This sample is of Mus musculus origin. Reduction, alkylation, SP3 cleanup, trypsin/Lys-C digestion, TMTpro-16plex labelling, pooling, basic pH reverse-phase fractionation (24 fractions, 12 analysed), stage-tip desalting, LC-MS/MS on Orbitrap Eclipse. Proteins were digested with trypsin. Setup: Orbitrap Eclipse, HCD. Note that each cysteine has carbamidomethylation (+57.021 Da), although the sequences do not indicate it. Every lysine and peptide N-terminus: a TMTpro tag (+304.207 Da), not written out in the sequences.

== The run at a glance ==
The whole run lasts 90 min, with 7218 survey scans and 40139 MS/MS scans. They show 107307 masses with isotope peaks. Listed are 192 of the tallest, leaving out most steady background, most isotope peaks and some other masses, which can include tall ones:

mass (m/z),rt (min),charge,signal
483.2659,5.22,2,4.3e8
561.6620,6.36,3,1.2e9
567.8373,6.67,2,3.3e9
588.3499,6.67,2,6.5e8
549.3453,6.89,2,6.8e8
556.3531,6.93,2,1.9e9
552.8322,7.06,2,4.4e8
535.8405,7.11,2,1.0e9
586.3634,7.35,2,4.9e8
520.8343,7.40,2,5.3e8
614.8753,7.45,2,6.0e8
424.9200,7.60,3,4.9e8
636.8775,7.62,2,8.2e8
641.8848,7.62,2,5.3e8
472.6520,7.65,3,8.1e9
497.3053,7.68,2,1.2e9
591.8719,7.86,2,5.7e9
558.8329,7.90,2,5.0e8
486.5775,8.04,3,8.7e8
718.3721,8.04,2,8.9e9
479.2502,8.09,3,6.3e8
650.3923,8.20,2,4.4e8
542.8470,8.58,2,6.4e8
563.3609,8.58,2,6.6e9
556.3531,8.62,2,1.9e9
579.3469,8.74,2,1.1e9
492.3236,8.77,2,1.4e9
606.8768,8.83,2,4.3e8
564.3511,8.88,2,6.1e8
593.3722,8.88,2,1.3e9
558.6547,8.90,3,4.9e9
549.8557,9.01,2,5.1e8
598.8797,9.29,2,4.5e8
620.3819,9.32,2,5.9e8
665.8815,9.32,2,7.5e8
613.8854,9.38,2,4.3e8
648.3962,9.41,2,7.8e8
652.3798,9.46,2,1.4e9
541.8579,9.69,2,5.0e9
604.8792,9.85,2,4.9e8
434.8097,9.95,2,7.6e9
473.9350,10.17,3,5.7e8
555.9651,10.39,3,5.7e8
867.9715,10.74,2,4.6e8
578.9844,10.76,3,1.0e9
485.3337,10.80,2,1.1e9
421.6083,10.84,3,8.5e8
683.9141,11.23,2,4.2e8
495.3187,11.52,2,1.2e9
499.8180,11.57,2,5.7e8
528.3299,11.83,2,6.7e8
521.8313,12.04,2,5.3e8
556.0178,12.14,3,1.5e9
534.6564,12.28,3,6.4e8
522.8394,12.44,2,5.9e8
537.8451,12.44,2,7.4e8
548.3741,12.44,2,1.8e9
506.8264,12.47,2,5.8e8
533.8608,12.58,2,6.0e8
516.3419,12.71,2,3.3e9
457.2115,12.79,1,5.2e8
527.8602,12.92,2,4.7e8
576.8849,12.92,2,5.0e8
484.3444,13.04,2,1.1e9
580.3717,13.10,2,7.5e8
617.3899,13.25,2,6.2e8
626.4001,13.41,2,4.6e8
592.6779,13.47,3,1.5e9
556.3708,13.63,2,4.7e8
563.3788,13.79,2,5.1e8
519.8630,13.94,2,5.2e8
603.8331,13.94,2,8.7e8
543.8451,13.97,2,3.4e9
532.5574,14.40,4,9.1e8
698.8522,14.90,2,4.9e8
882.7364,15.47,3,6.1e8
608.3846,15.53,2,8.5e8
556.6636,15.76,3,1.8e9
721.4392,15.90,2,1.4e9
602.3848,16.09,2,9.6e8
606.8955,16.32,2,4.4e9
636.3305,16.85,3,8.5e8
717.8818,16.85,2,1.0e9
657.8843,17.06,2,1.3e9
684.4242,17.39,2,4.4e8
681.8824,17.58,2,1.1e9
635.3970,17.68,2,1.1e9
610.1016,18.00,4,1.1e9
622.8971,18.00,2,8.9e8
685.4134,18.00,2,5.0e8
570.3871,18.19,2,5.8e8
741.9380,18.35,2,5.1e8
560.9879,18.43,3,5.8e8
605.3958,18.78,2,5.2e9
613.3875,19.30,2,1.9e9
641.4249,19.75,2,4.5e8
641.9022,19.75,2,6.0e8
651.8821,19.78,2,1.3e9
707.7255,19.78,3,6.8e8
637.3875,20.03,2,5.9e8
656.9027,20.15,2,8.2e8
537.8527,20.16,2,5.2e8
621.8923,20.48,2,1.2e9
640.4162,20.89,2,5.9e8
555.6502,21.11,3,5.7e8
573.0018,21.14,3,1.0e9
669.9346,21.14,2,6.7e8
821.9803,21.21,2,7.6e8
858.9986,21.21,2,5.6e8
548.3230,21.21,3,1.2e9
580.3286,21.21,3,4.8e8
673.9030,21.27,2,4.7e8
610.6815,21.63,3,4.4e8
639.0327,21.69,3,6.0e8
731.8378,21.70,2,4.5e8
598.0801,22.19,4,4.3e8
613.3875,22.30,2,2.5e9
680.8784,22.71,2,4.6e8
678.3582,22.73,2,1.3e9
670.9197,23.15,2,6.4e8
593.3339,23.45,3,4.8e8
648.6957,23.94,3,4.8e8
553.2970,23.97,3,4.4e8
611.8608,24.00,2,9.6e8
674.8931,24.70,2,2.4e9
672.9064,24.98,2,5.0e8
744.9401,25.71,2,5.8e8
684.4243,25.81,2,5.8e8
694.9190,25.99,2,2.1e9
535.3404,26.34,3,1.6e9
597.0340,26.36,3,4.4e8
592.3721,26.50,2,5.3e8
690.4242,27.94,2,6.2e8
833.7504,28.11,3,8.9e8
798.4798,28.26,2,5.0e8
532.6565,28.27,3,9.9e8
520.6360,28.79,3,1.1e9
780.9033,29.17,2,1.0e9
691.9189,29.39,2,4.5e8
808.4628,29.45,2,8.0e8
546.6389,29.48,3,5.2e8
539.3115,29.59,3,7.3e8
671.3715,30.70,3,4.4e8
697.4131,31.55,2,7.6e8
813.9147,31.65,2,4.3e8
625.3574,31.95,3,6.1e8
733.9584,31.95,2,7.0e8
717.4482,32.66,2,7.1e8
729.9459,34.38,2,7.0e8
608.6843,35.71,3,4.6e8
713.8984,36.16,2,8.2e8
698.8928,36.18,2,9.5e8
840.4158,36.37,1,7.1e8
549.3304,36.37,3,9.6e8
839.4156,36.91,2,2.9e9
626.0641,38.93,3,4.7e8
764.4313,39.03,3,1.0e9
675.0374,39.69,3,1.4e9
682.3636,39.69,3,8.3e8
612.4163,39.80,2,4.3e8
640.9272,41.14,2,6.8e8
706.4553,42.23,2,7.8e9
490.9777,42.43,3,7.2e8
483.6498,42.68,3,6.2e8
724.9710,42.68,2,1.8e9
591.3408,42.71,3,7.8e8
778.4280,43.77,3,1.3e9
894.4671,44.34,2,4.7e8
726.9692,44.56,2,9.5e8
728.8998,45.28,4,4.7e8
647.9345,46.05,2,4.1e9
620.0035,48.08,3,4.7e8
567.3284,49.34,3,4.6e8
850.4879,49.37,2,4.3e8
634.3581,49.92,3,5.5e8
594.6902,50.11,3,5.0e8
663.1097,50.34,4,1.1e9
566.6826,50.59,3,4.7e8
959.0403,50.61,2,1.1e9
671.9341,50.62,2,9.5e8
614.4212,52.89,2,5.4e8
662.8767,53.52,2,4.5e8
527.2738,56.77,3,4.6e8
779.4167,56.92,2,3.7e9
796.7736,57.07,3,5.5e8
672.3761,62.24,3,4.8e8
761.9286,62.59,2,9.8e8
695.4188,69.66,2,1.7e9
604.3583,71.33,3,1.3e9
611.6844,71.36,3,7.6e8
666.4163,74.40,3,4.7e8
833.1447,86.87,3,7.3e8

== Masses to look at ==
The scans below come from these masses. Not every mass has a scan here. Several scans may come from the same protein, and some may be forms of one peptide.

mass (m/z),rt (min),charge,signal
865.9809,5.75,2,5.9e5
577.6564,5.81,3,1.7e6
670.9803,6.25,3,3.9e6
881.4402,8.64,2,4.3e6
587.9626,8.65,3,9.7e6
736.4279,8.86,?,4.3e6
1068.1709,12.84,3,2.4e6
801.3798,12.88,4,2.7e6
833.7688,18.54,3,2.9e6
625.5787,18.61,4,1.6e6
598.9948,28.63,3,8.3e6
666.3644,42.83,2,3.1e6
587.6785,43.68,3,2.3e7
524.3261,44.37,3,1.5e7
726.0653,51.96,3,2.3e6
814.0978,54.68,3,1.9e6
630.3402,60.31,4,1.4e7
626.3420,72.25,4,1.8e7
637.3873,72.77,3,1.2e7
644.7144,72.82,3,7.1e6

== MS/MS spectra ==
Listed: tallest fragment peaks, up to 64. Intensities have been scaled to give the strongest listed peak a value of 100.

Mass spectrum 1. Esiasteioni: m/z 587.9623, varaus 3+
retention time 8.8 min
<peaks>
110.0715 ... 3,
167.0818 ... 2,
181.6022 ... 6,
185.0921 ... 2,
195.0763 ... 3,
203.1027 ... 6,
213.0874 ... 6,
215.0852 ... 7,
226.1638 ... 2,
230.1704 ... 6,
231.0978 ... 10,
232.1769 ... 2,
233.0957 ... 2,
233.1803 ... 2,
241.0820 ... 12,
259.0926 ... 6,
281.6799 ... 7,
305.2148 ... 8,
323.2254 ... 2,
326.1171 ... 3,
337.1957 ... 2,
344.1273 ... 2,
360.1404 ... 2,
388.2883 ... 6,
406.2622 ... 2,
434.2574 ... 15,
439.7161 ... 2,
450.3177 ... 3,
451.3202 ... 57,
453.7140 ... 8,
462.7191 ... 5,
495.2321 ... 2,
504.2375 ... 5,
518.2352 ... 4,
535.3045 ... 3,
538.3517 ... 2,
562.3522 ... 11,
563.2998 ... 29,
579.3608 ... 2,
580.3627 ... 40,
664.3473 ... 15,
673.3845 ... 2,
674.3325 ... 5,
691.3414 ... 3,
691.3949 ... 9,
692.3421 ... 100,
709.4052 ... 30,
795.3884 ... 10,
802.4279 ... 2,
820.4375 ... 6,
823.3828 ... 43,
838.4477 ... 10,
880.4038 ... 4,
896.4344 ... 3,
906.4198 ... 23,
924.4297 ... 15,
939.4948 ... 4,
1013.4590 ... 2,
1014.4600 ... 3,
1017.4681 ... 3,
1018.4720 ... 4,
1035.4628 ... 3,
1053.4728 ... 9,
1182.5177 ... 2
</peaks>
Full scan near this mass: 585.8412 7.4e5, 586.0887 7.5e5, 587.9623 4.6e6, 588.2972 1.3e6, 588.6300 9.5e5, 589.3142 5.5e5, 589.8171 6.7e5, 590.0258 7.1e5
Call: EEEMTEEEK (99%)
Protein: Transcription elongation regulator 1 (Tcerg1, Q8CGF7)
Labelled peaks: internal TE-28 = 203.1027, internal TE-18 = 213.0874, internal MT-18 = 215.0852, y1^2 = 226.1638, internal TE = 231.0978, internal MT = 233.0957, internal EE-18 = 241.0820, internal EE = 259.0926, y2-18^2 = 281.6799, tag ion = 305.2148, internal TEE = 360.1404, a1 = 406.2622, b1 = 434.2574, y1 = 451.3202, a2 = 535.3045, y2-18 = 562.3522, b2 = 563.2998, y2 = 580.3627, a3 = 664.3473, b3-18 = 674.3325, y3-18 = 691.3949, b3 = 692.3421, y3 = 709.4052, a4 = 795.3884, y4-18 = 820.4375, b4 = 823.3828, y4 = 838.4477, a5 = 896.4344, b5-18 = 906.4198, b5 = 924.4297, y5 = 939.4948, b6-18 = 1035.4628, b6 = 1053.4728, b7 = 1182.5177

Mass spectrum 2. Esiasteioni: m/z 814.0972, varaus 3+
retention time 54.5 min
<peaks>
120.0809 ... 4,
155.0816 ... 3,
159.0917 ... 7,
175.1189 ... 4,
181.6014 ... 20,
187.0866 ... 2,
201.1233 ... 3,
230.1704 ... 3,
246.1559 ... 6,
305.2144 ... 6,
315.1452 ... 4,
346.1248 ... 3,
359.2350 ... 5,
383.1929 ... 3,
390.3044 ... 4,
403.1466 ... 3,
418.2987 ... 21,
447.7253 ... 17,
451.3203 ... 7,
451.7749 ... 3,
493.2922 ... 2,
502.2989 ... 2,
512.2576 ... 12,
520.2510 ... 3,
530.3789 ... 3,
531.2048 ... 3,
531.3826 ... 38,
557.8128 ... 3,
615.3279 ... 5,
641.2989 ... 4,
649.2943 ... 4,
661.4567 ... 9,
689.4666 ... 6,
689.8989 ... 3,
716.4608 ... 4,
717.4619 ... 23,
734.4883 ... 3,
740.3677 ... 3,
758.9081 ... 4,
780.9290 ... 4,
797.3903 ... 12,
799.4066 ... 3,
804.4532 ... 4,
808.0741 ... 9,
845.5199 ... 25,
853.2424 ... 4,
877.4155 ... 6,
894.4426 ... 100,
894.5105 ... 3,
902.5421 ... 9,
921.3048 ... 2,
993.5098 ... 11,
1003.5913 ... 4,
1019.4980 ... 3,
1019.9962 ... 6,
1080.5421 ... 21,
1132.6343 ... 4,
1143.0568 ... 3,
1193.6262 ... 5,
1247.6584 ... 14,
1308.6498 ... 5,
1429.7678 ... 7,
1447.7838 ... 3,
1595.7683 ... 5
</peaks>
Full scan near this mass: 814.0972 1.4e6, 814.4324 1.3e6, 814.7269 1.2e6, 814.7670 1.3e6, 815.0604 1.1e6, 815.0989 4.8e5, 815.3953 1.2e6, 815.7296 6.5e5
Call: ILWQGTEDLSVPGVEHEAR (99%)
Protein: Retinal rod rhodopsin-sensitive cGMP 3',5'-cyclic phosphodiesterase subunit delta (Pde6d, O55057)
Labelled peaks: internal PG = 155.0816, immonium W = 159.0917, y1 = 175.1189, internal LS = 201.1233, y2 = 246.1559, tag ion = 305.2144, internal WQ = 315.1452, internal TED = 346.1248, internal PGVE = 383.1929, a1 = 390.3044, internal GTED = 403.1466, b1 = 418.2987, y8^2 = 447.7253, y4 = 512.2576, internal PGVEH = 520.2510, b2 = 531.3826, y5 = 641.2989, internal PGVEHE = 649.2943, a3 = 689.4666, b3 = 717.4619, y6 = 740.3677, y7 = 797.3903, b4 = 845.5199, y8-17 = 877.4155, y8 = 894.4426, b5 = 902.5421, y9 = 993.5098, b6 = 1003.5913, y10 = 1080.5421, b7 = 1132.6343, y11 = 1193.6262, b8 = 1247.6584, y12 = 1308.6498, b10-18 = 1429.7678, b10 = 1447.7838, y15 = 1595.7683

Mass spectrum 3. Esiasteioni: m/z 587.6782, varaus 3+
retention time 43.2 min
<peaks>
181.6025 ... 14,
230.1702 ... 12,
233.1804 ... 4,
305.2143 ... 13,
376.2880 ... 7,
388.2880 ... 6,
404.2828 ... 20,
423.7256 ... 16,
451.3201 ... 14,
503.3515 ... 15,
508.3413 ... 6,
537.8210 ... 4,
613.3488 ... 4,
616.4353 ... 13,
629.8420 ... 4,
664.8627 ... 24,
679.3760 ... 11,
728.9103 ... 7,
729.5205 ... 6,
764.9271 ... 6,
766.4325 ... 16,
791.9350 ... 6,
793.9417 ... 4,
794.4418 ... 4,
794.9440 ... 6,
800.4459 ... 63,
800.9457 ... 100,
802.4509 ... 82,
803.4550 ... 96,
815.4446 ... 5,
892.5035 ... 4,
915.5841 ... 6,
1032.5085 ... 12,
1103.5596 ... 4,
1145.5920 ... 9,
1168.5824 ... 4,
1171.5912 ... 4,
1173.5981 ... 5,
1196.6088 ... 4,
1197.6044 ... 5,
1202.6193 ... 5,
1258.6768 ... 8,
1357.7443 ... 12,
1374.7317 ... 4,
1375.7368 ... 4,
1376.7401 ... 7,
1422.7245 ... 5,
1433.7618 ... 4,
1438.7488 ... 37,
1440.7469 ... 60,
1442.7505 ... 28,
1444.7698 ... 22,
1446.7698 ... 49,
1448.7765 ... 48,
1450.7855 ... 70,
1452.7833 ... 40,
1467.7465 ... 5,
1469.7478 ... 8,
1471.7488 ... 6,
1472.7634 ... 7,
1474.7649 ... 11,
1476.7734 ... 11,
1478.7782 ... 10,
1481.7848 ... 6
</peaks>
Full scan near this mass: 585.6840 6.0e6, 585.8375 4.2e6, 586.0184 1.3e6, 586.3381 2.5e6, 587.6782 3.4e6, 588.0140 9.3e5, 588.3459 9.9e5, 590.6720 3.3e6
Call: unknown

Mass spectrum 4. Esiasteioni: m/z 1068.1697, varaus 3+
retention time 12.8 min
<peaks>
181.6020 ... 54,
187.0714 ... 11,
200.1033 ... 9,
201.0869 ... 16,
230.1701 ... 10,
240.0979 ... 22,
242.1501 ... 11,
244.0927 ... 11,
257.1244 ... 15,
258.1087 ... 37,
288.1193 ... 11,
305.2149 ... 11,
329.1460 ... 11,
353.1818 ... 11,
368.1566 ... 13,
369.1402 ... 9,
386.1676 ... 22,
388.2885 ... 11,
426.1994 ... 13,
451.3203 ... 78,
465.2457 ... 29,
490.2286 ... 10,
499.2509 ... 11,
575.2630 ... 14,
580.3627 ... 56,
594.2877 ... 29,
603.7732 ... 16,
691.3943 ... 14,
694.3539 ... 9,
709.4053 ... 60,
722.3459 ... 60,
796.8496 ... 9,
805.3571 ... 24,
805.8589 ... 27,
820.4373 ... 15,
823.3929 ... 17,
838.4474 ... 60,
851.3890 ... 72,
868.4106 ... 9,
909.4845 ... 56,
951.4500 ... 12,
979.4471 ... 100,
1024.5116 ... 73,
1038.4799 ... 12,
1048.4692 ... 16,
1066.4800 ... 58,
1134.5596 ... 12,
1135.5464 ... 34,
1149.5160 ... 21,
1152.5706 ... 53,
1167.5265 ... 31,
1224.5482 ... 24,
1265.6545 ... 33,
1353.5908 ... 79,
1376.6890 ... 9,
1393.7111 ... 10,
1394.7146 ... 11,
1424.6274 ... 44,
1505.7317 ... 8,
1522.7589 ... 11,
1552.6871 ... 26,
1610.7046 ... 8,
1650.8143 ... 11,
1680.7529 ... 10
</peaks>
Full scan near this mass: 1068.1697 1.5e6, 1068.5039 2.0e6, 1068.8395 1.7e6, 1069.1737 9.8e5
Call: CEQEQSTGEAQGAEQLQDAEEEK (99%)
Protein: Thioredoxin-related transmembrane protein 4 (Tmx4, Q8C0L0)
Labelled peaks: internal GE = 187.0714, internal AQ = 200.1033, internal EA = 201.0869, internal EQ-18 = 240.0979, internal QL = 242.1501, internal QD = 244.0927, internal AQG = 257.1244, internal EQ = 258.1087, internal TGE = 288.1193, tag ion = 305.2149, internal EAQ = 329.1460, internal QEQ-18 = 368.1566, internal QEQ = 386.1676, y1 = 451.3203, b1 = 465.2457, internal EQLQ = 499.2509, y2 = 580.3627, b2 = 594.2877, y3-18 = 691.3943, a3 = 694.3539, y3 = 709.4053, b3 = 722.3459, y4-18 = 820.4373, a4 = 823.3929, y4 = 838.4474, b4 = 851.3890, y5 = 909.4845, a5 = 951.4500, b5 = 979.4471, y6 = 1024.5116, a6 = 1038.4799, b6-18 = 1048.4692, b6 = 1066.4800, y7-18 = 1134.5596, y7-17 = 1135.5464, b7-18 = 1149.5160, y7 = 1152.5706, b7 = 1167.5265, b8 = 1224.5482, y8 = 1265.6545, b9 = 1353.5908, y9-17 = 1376.6890, y9 = 1393.7111, y9+i = 1394.7146, b10 = 1424.6274, y10-17 = 1505.7317, y10 = 1522.7589, b11 = 1552.6871, y12 = 1650.8143, b13 = 1680.7529

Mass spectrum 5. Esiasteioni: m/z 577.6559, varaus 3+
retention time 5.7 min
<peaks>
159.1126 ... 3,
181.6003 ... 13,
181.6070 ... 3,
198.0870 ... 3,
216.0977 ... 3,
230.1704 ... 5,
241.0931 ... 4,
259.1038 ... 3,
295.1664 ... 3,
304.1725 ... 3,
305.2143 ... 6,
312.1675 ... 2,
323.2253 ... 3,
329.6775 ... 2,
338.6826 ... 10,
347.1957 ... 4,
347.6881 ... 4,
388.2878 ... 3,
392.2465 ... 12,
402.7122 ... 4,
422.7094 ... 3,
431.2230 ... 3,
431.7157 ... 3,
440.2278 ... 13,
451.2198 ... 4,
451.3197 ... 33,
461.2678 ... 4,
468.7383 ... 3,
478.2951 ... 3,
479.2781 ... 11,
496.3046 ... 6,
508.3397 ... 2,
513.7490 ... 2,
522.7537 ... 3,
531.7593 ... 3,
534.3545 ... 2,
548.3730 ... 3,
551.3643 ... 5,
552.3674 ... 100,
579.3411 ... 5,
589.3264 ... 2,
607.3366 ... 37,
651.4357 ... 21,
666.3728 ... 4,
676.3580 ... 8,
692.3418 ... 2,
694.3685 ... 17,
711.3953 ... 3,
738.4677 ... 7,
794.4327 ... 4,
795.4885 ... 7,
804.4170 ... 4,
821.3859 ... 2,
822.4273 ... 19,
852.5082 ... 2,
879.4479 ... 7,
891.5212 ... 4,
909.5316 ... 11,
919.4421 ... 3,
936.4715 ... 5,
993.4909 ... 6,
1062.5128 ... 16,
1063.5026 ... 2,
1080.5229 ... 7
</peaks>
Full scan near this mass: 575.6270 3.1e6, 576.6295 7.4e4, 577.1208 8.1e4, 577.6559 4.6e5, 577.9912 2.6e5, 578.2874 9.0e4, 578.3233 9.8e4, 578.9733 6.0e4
Call: SSQSQGGGSVTK (99%)
Protein: Prelamin-A/C (Lmna, P48678)
Labelled peaks: internal SQ-18 = 198.0870, internal SQ = 216.0977, internal GGGS = 259.1038, tag ion = 305.2143, b1 = 392.2465, y1 = 451.3197, b2-18 = 461.2678, b2 = 479.2781, y2-18 = 534.3545, y2 = 552.3674, a3 = 579.3411, b3-18 = 589.3264, b3 = 607.3366, y3 = 651.4357, a4 = 666.3728, b4-18 = 676.3580, b4 = 694.3685, y4 = 738.4677, a5 = 794.4327, y5 = 795.4885, b5-18 = 804.4170, b5 = 822.4273, y6 = 852.5082, b6 = 879.4479, y7-18 = 891.5212, y7 = 909.5316, b7-17 = 919.4421, b7 = 936.4715, b8 = 993.4909, b9-18 = 1062.5128, b9-17 = 1063.5026, b9 = 1080.5229

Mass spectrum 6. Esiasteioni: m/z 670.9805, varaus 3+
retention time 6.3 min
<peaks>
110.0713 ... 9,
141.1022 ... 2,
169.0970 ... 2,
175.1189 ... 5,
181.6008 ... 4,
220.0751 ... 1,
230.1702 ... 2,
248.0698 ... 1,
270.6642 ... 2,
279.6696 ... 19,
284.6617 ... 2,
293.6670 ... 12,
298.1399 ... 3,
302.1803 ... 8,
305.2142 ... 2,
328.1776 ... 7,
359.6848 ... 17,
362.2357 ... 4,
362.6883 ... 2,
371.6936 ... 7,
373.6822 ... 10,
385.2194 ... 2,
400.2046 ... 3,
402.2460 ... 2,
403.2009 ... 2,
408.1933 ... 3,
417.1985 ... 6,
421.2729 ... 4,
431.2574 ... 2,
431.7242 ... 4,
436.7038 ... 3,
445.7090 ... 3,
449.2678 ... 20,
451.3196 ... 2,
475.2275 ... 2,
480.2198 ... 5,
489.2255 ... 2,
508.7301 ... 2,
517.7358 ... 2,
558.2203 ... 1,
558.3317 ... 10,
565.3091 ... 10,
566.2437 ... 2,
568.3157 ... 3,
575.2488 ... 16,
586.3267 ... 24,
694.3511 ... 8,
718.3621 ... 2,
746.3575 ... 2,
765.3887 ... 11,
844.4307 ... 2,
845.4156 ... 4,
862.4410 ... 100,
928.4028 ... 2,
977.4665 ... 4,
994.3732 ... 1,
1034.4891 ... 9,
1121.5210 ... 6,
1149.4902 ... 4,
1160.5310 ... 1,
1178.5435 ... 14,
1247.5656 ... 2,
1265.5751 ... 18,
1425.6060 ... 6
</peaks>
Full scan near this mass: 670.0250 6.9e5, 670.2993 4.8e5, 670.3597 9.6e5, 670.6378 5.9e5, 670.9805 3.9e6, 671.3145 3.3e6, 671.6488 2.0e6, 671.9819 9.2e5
Call: GSHCSGSGDPAEYNLR (99%)
Protein: Prelamin-A/C (Lmna, P48678)
Labelled peaks: immonium H = 110.0713, internal PA-28 = 141.1022, internal PA = 169.0970, y1 = 175.1189, internal CS-28 = 220.0751, internal CS = 248.0698, b3-18^2 = 284.6617, b3^2 = 293.6670, internal PAE = 298.1399, tag ion = 305.2142, b1 = 362.2357, b4^2 = 373.6822, y3-17 = 385.2194, y3 = 402.2460, b5-18^2 = 408.1933, b5^2 = 417.1985, a2 = 421.2729, b2-18 = 431.2574, y7^2 = 431.7242, b6-18^2 = 436.7038, b6^2 = 445.7090, b2 = 449.2678, b7-18^2 = 480.2198, b7^2 = 489.2255, b8-18^2 = 508.7301, b8^2 = 517.7358, a3 = 558.3317, y4 = 565.3091, b9-18^2 = 566.2437, b3-18 = 568.3157, b9^2 = 575.2488, b3 = 586.3267, y5 = 694.3511, a4 = 718.3621, b4 = 746.3575, y6 = 765.3887, y7-18 = 844.4307, y7-17 = 845.4156, y7 = 862.4410, y8 = 977.4665, y9 = 1034.4891, y10 = 1121.5210, b9 = 1149.4902, y11-18 = 1160.5310, y11 = 1178.5435, y12-18 = 1247.5656, y12 = 1265.5751, y13 = 1425.6060

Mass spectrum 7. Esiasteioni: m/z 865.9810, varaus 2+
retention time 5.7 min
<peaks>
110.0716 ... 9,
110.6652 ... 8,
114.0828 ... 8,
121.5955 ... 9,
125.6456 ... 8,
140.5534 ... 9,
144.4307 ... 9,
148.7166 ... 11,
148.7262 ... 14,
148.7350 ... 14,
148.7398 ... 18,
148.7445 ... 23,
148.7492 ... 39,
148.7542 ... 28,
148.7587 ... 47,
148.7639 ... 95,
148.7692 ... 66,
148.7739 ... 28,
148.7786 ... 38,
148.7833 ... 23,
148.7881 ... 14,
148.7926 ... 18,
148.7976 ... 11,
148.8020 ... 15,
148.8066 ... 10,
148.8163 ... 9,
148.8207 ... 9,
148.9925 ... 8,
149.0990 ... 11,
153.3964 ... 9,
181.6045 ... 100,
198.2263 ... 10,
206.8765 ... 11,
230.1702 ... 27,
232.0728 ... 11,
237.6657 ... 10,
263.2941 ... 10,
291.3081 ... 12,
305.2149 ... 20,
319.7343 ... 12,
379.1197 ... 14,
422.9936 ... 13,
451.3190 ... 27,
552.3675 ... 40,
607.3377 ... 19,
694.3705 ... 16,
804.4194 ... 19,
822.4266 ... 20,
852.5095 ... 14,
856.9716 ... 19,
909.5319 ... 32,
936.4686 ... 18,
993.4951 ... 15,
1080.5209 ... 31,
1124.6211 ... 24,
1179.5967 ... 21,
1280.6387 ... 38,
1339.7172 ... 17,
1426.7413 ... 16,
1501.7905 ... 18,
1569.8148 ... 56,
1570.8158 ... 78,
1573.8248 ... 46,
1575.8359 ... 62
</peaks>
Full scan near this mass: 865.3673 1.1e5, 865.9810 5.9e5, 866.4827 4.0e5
Same neutral mass as scan 5, at another charge and at about the same time. Recurring here: that scan's b5, b7, b8, b9, y1, y2, y6 and y7.
Call: SSQSQGGGSVTK (99%)
Protein: Prelamin-A/C (Lmna, P48678)
Labelled peaks: tag ion = 305.2149, y1 = 451.3190, y2 = 552.3675, b3 = 607.3377, b4 = 694.3705, b5-18 = 804.4194, b5 = 822.4266, y6 = 852.5095, prec-18^2 = 856.9716, y7 = 909.5319, b7 = 936.4686, b8 = 993.4951, b9 = 1080.5209, y9 = 1124.6211, b10 = 1179.5967, b11 = 1280.6387, y11 = 1339.7172

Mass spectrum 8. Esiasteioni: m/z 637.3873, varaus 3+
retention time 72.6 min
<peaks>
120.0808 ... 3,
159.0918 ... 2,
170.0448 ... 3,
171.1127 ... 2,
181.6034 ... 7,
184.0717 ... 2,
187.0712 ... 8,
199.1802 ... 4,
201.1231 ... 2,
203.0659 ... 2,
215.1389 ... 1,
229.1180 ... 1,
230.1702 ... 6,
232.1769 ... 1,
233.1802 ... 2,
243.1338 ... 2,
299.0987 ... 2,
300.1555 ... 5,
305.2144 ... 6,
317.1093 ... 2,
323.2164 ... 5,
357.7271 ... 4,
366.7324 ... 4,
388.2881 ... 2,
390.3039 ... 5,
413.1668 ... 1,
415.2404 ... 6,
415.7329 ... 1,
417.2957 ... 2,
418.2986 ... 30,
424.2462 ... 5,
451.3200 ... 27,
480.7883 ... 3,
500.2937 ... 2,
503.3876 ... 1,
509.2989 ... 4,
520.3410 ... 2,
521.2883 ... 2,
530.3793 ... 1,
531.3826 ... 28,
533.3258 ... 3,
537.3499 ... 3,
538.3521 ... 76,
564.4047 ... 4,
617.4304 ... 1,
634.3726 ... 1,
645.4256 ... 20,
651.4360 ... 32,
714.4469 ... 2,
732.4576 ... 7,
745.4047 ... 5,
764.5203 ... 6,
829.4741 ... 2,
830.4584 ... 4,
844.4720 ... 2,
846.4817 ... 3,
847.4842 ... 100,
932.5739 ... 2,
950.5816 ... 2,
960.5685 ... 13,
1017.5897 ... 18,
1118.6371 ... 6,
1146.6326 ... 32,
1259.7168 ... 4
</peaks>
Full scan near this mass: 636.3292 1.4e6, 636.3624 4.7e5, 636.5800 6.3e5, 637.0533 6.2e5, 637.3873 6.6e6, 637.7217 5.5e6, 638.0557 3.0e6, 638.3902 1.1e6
Call: LLNSDLGELISK (99%)
Protein: Focal adhesion kinase 1 (Ptk2, P34152)
Labelled peaks: internal LG = 171.1127, internal GE = 187.0712, internal IS = 201.1231, internal SD = 203.0659, internal EL-28 = 215.1389, internal DL = 229.1180, internal EL = 243.1338, internal NSD-18 = 299.0987, internal LGE = 300.1555, tag ion = 305.2144, internal NSD = 317.1093, a1 = 390.3039, b1 = 418.2986, y1 = 451.3200, a2 = 503.3876, y2-18 = 520.3410, b2 = 531.3826, y2 = 538.3521, a3 = 617.4304, b3 = 645.4256, y3 = 651.4360, b4-18 = 714.4469, b4 = 732.4576, y4 = 764.5203, b5-18 = 829.4741, b5-17 = 830.4584, b5 = 847.4842, y6-18 = 932.5739, y6 = 950.5816, b6 = 960.5685, b7 = 1017.5897, a8 = 1118.6371, b8 = 1146.6326, b9 = 1259.7168

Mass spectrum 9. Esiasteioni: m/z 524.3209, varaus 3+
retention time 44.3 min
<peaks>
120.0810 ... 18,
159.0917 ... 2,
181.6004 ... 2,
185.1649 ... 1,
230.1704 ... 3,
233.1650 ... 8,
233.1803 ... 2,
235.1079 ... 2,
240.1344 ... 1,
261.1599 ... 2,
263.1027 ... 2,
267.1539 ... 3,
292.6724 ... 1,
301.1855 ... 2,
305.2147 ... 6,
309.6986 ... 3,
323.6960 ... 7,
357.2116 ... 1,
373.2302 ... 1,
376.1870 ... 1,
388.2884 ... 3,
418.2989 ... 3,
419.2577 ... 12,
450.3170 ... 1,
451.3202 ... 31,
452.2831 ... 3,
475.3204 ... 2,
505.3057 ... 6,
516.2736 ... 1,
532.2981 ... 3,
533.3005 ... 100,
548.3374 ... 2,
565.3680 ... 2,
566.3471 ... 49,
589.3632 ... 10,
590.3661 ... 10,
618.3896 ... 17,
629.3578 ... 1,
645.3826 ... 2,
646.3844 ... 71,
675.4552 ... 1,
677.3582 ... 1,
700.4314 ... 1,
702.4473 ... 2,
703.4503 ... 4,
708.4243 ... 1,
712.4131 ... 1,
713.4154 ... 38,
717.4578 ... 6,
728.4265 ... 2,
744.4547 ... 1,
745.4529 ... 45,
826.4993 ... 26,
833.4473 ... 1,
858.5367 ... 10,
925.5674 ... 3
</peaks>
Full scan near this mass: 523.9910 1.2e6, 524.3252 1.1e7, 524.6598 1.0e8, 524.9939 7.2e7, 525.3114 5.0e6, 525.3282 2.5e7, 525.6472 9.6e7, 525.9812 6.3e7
Call: NNLVLFDK (99%)
Protein: Small ribosomal subunit protein eS25 (Rps25, P62852)
Labelled peaks: immonium F = 120.0810, internal LF-28 = 233.1650, internal FD-28 = 235.1079, internal LF = 261.1599, internal FD = 263.1027, tag ion = 305.2147, y3^2 = 357.2116, internal LFD = 376.1870, b1 = 419.2577, y1 = 451.3202, a2 = 505.3057, b2-17 = 516.2736, b2 = 533.3005, y2-18 = 548.3374, y2 = 566.3471, a3 = 618.3896, b3-17 = 629.3578, b3 = 646.3844, y3 = 713.4154, a4 = 717.4578, b4-17 = 728.4265, b4 = 745.4529, y4 = 826.4993, b5 = 858.5367, y5 = 925.5674

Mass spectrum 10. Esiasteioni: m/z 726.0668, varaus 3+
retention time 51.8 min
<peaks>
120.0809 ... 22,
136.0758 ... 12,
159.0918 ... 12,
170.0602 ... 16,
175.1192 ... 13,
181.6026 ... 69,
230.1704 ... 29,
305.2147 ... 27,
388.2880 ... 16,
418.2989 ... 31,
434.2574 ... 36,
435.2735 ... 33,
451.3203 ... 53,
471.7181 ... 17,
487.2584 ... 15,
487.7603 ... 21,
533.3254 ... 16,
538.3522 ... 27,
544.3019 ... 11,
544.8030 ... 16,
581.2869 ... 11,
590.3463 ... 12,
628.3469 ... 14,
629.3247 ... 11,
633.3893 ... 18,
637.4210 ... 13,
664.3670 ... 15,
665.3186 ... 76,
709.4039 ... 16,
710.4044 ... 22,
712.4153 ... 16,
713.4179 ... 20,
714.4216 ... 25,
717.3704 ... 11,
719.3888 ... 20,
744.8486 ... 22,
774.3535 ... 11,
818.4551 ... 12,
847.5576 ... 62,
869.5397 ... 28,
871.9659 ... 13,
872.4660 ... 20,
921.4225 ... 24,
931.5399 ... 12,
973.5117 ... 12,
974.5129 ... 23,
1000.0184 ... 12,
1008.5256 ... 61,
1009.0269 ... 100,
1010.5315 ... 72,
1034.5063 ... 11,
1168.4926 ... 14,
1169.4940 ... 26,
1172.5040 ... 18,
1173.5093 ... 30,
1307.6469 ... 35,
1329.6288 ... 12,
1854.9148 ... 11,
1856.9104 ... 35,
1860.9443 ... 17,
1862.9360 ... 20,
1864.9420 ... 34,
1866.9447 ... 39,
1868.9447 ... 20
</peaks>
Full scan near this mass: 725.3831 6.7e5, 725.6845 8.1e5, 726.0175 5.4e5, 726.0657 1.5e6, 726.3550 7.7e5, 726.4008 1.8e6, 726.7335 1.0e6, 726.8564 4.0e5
Call: EVGEVLCTDPLVSK, carrying a sodium ion in place of a proton (+21.982 Da) at an undetermined site (90%)
Protein: Succinate-semialdehyde dehydrogenase, mitochondrial (Aldh5a1, Q8BWF0)
Labelled peaks: tag ion = 305.2147, b1 = 434.2574, y1 = 451.3203, b2 = 533.3254, y2 = 538.3522, b3 = 590.3463, y3 = 637.4210, b4 = 719.3888, b5 = 818.4551, y5 = 847.5576, y13^2 = 871.9659, y13^2+i = 872.4660, b6 = 931.5399, b9 = 1329.6288

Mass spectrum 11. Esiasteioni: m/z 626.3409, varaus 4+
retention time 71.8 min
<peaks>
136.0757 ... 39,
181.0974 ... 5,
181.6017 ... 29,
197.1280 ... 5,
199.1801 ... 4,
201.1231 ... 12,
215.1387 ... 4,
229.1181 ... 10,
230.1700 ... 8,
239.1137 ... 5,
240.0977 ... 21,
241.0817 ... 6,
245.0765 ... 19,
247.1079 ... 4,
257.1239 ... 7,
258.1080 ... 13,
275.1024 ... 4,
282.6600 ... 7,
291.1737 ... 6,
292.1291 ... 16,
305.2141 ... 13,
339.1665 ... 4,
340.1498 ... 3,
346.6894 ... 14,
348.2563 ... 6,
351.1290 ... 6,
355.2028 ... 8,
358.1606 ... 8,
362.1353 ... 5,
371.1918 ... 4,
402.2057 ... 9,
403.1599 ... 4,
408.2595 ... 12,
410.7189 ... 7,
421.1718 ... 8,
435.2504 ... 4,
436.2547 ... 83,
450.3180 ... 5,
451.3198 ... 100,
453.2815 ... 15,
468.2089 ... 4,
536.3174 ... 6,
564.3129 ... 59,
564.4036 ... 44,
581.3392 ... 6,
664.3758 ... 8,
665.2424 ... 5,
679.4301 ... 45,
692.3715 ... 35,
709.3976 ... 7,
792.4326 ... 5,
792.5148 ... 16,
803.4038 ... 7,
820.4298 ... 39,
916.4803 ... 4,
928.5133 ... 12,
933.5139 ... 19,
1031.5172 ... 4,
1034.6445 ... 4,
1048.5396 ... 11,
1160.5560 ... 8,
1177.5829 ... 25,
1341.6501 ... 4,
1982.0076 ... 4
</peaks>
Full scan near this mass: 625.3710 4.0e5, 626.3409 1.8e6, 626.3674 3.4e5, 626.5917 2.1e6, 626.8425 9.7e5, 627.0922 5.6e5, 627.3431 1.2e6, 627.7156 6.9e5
Call: MQQQLDEYQELLDIK (99%)
Protein: Prelamin-A/C (Lmna, P48678)
Labelled peaks: immonium Y = 136.0757, internal LD-28 = 201.1231, internal LD = 229.1181, internal QE-18 = 240.0977, internal DE = 245.0765, internal QQ = 257.1239, internal QE = 258.1080, internal YQ = 292.1291, tag ion = 305.2141, internal LDE-18 = 340.1498, internal LDE = 358.1606, internal QEL = 371.1918, internal EYQ-18 = 403.1599, a1 = 408.2595, internal EYQ = 421.1718, b1 = 436.2547, y1 = 451.3198, a2 = 536.3174, b2 = 564.3129, y2 = 564.4036, a3 = 664.3758, y3 = 679.4301, b3 = 692.3715, a4 = 792.4326, y4 = 792.5148, b4-17 = 803.4038, b4 = 820.4298, b5-17 = 916.4803, b5 = 933.5139, b6-17 = 1031.5172, y6 = 1034.6445, b6 = 1048.5396, b7-17 = 1160.5560, b7 = 1177.5829

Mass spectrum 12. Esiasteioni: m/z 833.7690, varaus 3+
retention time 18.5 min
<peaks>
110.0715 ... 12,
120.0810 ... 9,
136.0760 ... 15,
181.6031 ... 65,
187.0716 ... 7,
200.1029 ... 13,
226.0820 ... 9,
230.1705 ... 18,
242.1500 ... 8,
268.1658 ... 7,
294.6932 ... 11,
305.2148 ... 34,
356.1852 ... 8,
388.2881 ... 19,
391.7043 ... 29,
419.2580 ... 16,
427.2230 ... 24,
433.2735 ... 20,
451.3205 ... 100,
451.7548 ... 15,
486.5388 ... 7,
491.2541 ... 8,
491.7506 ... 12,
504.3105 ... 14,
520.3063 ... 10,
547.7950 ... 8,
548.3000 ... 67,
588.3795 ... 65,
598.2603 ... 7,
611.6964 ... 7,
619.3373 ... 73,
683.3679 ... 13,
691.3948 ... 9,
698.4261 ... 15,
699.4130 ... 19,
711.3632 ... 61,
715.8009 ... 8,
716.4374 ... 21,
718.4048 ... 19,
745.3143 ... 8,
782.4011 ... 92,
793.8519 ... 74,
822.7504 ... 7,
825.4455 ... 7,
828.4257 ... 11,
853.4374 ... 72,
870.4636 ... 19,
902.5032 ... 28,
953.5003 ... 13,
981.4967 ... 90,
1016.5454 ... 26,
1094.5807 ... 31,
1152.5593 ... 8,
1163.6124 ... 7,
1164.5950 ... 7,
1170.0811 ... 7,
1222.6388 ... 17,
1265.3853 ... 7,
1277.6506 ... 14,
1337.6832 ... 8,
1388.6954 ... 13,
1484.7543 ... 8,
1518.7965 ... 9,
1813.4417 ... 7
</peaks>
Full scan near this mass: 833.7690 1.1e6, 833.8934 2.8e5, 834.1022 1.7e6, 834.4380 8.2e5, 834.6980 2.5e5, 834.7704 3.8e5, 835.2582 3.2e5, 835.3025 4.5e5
Call: NEYAAQLQNFNGEQHK (99%)
Protein: Formin-binding protein 1-like (Fnbp1l, Q8K012)
Labelled peaks: immonium H = 110.0715, immonium F = 120.0810, immonium Y = 136.0760, internal GE = 187.0716, internal AQ = 200.1029, internal QL = 242.1500, y2^2 = 294.6932, tag ion = 305.2148, b1 = 419.2580, y1 = 451.3205, y5^2 = 451.7548, a2 = 520.3063, b2 = 548.3000, y2 = 588.3795, a3 = 683.3679, y3-18 = 698.4261, y3-17 = 699.4130, b3 = 711.3632, y3 = 716.4374, b4 = 782.4011, a5 = 825.4455, b5 = 853.4374, y5 = 902.5032, a6 = 953.5003, b6 = 981.4967, y6 = 1016.5454, b7 = 1094.5807, y7 = 1163.6124, b8 = 1222.6388, y8 = 1277.6506, y9-17 = 1388.6954, y10 = 1518.7965

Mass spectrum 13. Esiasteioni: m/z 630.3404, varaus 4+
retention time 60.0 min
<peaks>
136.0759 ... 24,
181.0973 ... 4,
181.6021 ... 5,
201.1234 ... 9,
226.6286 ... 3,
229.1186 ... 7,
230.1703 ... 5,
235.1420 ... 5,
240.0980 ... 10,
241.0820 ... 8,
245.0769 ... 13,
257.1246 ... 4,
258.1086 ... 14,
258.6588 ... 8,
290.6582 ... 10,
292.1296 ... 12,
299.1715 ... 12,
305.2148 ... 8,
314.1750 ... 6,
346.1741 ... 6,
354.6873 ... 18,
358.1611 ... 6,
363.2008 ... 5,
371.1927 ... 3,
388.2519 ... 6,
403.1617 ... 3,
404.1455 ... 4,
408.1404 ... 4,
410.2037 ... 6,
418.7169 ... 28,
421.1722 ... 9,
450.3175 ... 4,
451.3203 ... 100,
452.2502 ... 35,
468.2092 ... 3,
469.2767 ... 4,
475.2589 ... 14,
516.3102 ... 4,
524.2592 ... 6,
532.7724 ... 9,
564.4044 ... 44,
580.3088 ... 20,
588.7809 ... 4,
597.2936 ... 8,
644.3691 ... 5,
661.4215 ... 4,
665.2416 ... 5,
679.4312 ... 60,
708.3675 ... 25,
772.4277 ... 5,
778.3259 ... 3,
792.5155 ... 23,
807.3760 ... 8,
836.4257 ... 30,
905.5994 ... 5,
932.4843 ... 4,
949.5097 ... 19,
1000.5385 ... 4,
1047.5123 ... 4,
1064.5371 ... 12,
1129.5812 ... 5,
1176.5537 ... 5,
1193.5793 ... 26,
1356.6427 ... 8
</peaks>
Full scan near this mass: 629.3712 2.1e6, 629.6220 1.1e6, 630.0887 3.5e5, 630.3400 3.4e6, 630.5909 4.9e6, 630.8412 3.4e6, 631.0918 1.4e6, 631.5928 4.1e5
Against scan 11, this peptide measures about 16.00 Da heavier. Shared peaks include scan 11's y1, y2, y3 and y4. Moved by the same mass: that scan's b1 to 452.2502, b2 to 580.3088, b3 to 708.3675, b4 to 836.4257, b5 to 949.5097.
Call: M[Oxidation]QQQLDEYQELLDIK (99%)
Protein: Prelamin-A/C (Lmna, P48678)
Labelled peaks: immonium Y = 136.0759, internal LD-28 = 201.1234, internal LD = 229.1186, internal QE-18 = 240.0980, internal DE = 245.0769, internal QQ = 257.1246, internal QE = 258.1086, internal YQ = 292.1296, tag ion = 305.2148, internal LDE = 358.1611, internal QEL = 371.1927, y4-17^2 = 388.2519, internal EYQ-18 = 403.1617, internal DEY = 408.1404, internal EYQ = 421.1722, y1 = 451.3203, b1 = 452.2502, b2-64 = 516.3102, y2 = 564.4044, b2 = 580.3088, b3-64 = 644.3691, y3-18 = 661.4215, y3 = 679.4312, b3 = 708.3675, b4-64 = 772.4277, y4 = 792.5155, b4 = 836.4257, y5 = 905.5994, b5-17 = 932.4843, b5 = 949.5097, b6-64 = 1000.5385, b6-17 = 1047.5123, b6 = 1064.5371, b7-64 = 1129.5812, b7-17 = 1176.5537, b7 = 1193.5793, b8 = 1356.6427

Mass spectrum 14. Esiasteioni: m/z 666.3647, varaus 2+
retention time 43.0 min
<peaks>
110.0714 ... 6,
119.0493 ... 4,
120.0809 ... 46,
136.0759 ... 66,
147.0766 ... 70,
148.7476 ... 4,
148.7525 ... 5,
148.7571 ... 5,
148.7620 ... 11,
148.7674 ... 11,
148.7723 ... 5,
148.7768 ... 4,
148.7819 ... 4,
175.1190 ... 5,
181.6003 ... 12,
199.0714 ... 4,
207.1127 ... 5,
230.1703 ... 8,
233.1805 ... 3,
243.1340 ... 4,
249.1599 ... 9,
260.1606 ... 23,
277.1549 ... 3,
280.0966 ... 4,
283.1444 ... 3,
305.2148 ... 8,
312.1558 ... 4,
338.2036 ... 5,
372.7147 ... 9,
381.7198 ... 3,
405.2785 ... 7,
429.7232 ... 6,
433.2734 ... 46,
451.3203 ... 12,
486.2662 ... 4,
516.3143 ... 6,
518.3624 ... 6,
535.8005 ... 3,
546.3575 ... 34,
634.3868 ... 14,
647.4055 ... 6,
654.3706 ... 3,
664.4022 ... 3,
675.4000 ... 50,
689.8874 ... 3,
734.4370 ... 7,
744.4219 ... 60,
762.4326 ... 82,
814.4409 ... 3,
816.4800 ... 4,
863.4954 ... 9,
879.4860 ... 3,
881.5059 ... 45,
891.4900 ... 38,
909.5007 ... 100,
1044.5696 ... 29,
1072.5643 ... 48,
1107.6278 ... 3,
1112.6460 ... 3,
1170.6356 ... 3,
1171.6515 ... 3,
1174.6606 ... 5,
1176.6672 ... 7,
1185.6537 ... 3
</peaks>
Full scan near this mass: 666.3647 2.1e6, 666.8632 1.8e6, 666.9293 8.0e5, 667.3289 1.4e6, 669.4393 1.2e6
Call: QLESFYIQ (99%)
Protein: Beta-hexosaminidase subunit alpha (Hexa, P29416)
Labelled peaks: immonium F = 120.0809, immonium Y = 136.0759, y1 = 147.0766, y2-17 = 243.1340, internal YI-28 = 249.1599, y2 = 260.1606, internal YI = 277.1549, tag ion = 305.2148, a1 = 405.2785, b1 = 433.2734, a2 = 518.3624, b2 = 546.3575, a3 = 647.4055, b3 = 675.4000, a4 = 734.4370, b4-18 = 744.4219, b4 = 762.4326, a5 = 881.5059, b5-18 = 891.4900, b5 = 909.5007, a6 = 1044.5696, b6 = 1072.5643, b7 = 1185.6537

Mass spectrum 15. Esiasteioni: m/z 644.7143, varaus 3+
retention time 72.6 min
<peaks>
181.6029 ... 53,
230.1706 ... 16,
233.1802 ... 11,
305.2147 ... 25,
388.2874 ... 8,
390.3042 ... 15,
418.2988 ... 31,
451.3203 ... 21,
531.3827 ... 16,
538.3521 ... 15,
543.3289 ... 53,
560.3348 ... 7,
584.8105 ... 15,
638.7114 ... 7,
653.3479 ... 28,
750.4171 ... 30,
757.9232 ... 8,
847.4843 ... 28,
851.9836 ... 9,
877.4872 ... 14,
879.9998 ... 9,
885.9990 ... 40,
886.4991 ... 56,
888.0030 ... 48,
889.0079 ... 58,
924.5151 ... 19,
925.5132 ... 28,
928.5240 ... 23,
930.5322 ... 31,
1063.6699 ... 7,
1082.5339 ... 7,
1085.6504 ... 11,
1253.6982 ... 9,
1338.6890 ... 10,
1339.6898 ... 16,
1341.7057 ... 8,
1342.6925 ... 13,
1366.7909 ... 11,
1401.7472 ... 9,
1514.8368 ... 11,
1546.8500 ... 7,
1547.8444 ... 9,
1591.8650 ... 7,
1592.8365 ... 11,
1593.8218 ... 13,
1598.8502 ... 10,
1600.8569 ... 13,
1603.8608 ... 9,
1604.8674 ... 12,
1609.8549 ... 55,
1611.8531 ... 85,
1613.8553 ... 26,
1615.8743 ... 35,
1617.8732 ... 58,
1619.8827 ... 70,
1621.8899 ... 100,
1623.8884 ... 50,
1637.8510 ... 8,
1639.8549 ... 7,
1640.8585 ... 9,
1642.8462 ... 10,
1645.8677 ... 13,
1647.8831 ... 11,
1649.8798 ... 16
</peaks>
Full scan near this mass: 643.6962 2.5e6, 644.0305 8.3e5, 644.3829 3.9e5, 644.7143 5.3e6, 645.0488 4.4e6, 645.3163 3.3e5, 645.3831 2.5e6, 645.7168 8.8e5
Call: no reliable match

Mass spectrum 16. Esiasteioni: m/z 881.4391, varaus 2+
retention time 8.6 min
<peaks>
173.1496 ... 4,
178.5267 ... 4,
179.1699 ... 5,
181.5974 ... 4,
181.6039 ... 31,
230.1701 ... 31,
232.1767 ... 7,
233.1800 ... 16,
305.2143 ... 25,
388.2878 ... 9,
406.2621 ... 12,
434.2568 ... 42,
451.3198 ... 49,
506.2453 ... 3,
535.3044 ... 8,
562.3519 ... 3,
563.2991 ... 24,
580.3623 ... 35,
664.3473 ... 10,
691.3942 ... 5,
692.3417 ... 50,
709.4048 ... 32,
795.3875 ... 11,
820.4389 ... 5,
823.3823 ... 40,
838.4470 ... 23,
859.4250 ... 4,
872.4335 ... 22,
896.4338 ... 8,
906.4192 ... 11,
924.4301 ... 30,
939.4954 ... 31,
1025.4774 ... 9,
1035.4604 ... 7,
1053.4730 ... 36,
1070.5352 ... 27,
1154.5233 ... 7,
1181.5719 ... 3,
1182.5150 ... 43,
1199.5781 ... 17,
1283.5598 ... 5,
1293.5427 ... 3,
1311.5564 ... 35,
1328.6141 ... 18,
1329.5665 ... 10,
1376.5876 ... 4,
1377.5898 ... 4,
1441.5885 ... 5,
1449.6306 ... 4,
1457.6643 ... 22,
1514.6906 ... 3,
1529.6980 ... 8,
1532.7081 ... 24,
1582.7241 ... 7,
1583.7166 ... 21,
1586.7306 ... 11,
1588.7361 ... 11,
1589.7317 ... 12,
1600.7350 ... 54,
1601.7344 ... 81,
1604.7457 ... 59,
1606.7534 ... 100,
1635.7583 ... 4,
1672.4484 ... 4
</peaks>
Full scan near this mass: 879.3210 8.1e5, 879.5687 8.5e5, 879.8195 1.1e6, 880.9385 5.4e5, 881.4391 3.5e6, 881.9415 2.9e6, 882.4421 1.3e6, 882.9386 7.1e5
The same neutral mass as scan 1, at another charge and at about the same time. Recurring here: that scan's b5, b6, b7, y1, y2, y3, y4 and y5.
Call: EEEMTEEEK (99%)
Protein: Transcription elongation regulator 1 (Tcerg1, Q8CGF7)
Labelled peaks: tag ion = 305.2143, a1 = 406.2621, b1 = 434.2568, y1 = 451.3198, a2 = 535.3044, y2-18 = 562.3519, b2 = 563.2991, y2 = 580.3623, a3 = 664.3473, y3-18 = 691.3942, b3 = 692.3417, y3 = 709.4048, a4 = 795.3875, y4-18 = 820.4389, b4 = 823.3823, y4 = 838.4470, prec-18^2 = 872.4335, a5 = 896.4338, b5-18 = 906.4192, b5 = 924.4301, y5 = 939.4954, a6 = 1025.4774, b6-18 = 1035.4604, b6 = 1053.4730, y6 = 1070.5352, a7 = 1154.5233, y7-18 = 1181.5719, b7 = 1182.5150, y7 = 1199.5781, a8 = 1283.5598, b8-18 = 1293.5427, b8 = 1311.5564, y8 = 1328.6141

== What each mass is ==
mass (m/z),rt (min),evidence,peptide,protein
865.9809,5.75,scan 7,SSQSQGGGSVTK,Lmna
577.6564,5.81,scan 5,SSQSQGGGSVTK,Lmna
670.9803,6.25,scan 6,GSHCSGSGDPAEYNLR,Lmna
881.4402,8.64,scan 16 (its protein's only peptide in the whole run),EEEMTEEEK,Tcerg1 (rests on one peptide)
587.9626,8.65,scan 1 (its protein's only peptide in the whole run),EEEMTEEEK,Tcerg1 (rests on one peptide)
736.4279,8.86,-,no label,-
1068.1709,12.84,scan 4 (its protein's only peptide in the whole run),CEQEQSTGEAQGAEQLQDAEEEK,Tmx4 (rests on one peptide)
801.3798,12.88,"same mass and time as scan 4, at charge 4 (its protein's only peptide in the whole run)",CEQEQSTGEAQGAEQLQDAEEEK,Tmx4 (rests on one peptide)
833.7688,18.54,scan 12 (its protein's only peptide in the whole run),NEYAAQLQNFNGEQHK,Fnbp1l (rests on one peptide)
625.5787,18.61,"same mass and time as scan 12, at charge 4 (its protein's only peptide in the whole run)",NEYAAQLQNFNGEQHK,Fnbp1l (rests on one peptide)
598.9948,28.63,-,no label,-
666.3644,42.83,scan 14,QLESFYIQ,Hexa
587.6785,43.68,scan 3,no label,-
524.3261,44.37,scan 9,NNLVLFDK,Rps25
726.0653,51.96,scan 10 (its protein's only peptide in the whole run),"EVGEVLCTDPLVSK and a sodium ion in place of a proton (+21.982 Da), position not fixed by the fragments",Aldh5a1 (rests on one peptide)
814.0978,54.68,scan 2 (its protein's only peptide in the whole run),ILWQGTEDLSVPGVEHEAR,Pde6d (rests on one peptide)
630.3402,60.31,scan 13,M[Oxidation]QQQLDEYQELLDIK,Lmna
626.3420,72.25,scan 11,MQQQLDEYQELLDIK,Lmna
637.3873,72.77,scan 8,LLNSDLGELISK,Ptk2
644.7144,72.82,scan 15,no label,-

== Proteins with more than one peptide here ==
- Scans 5, 6, 7, 11 and 13: 3 peptides of Prelamin-A/C (Lmna, P48678). These scans cover residues 352-366, 406-417 and 569-584 of its 665 residues.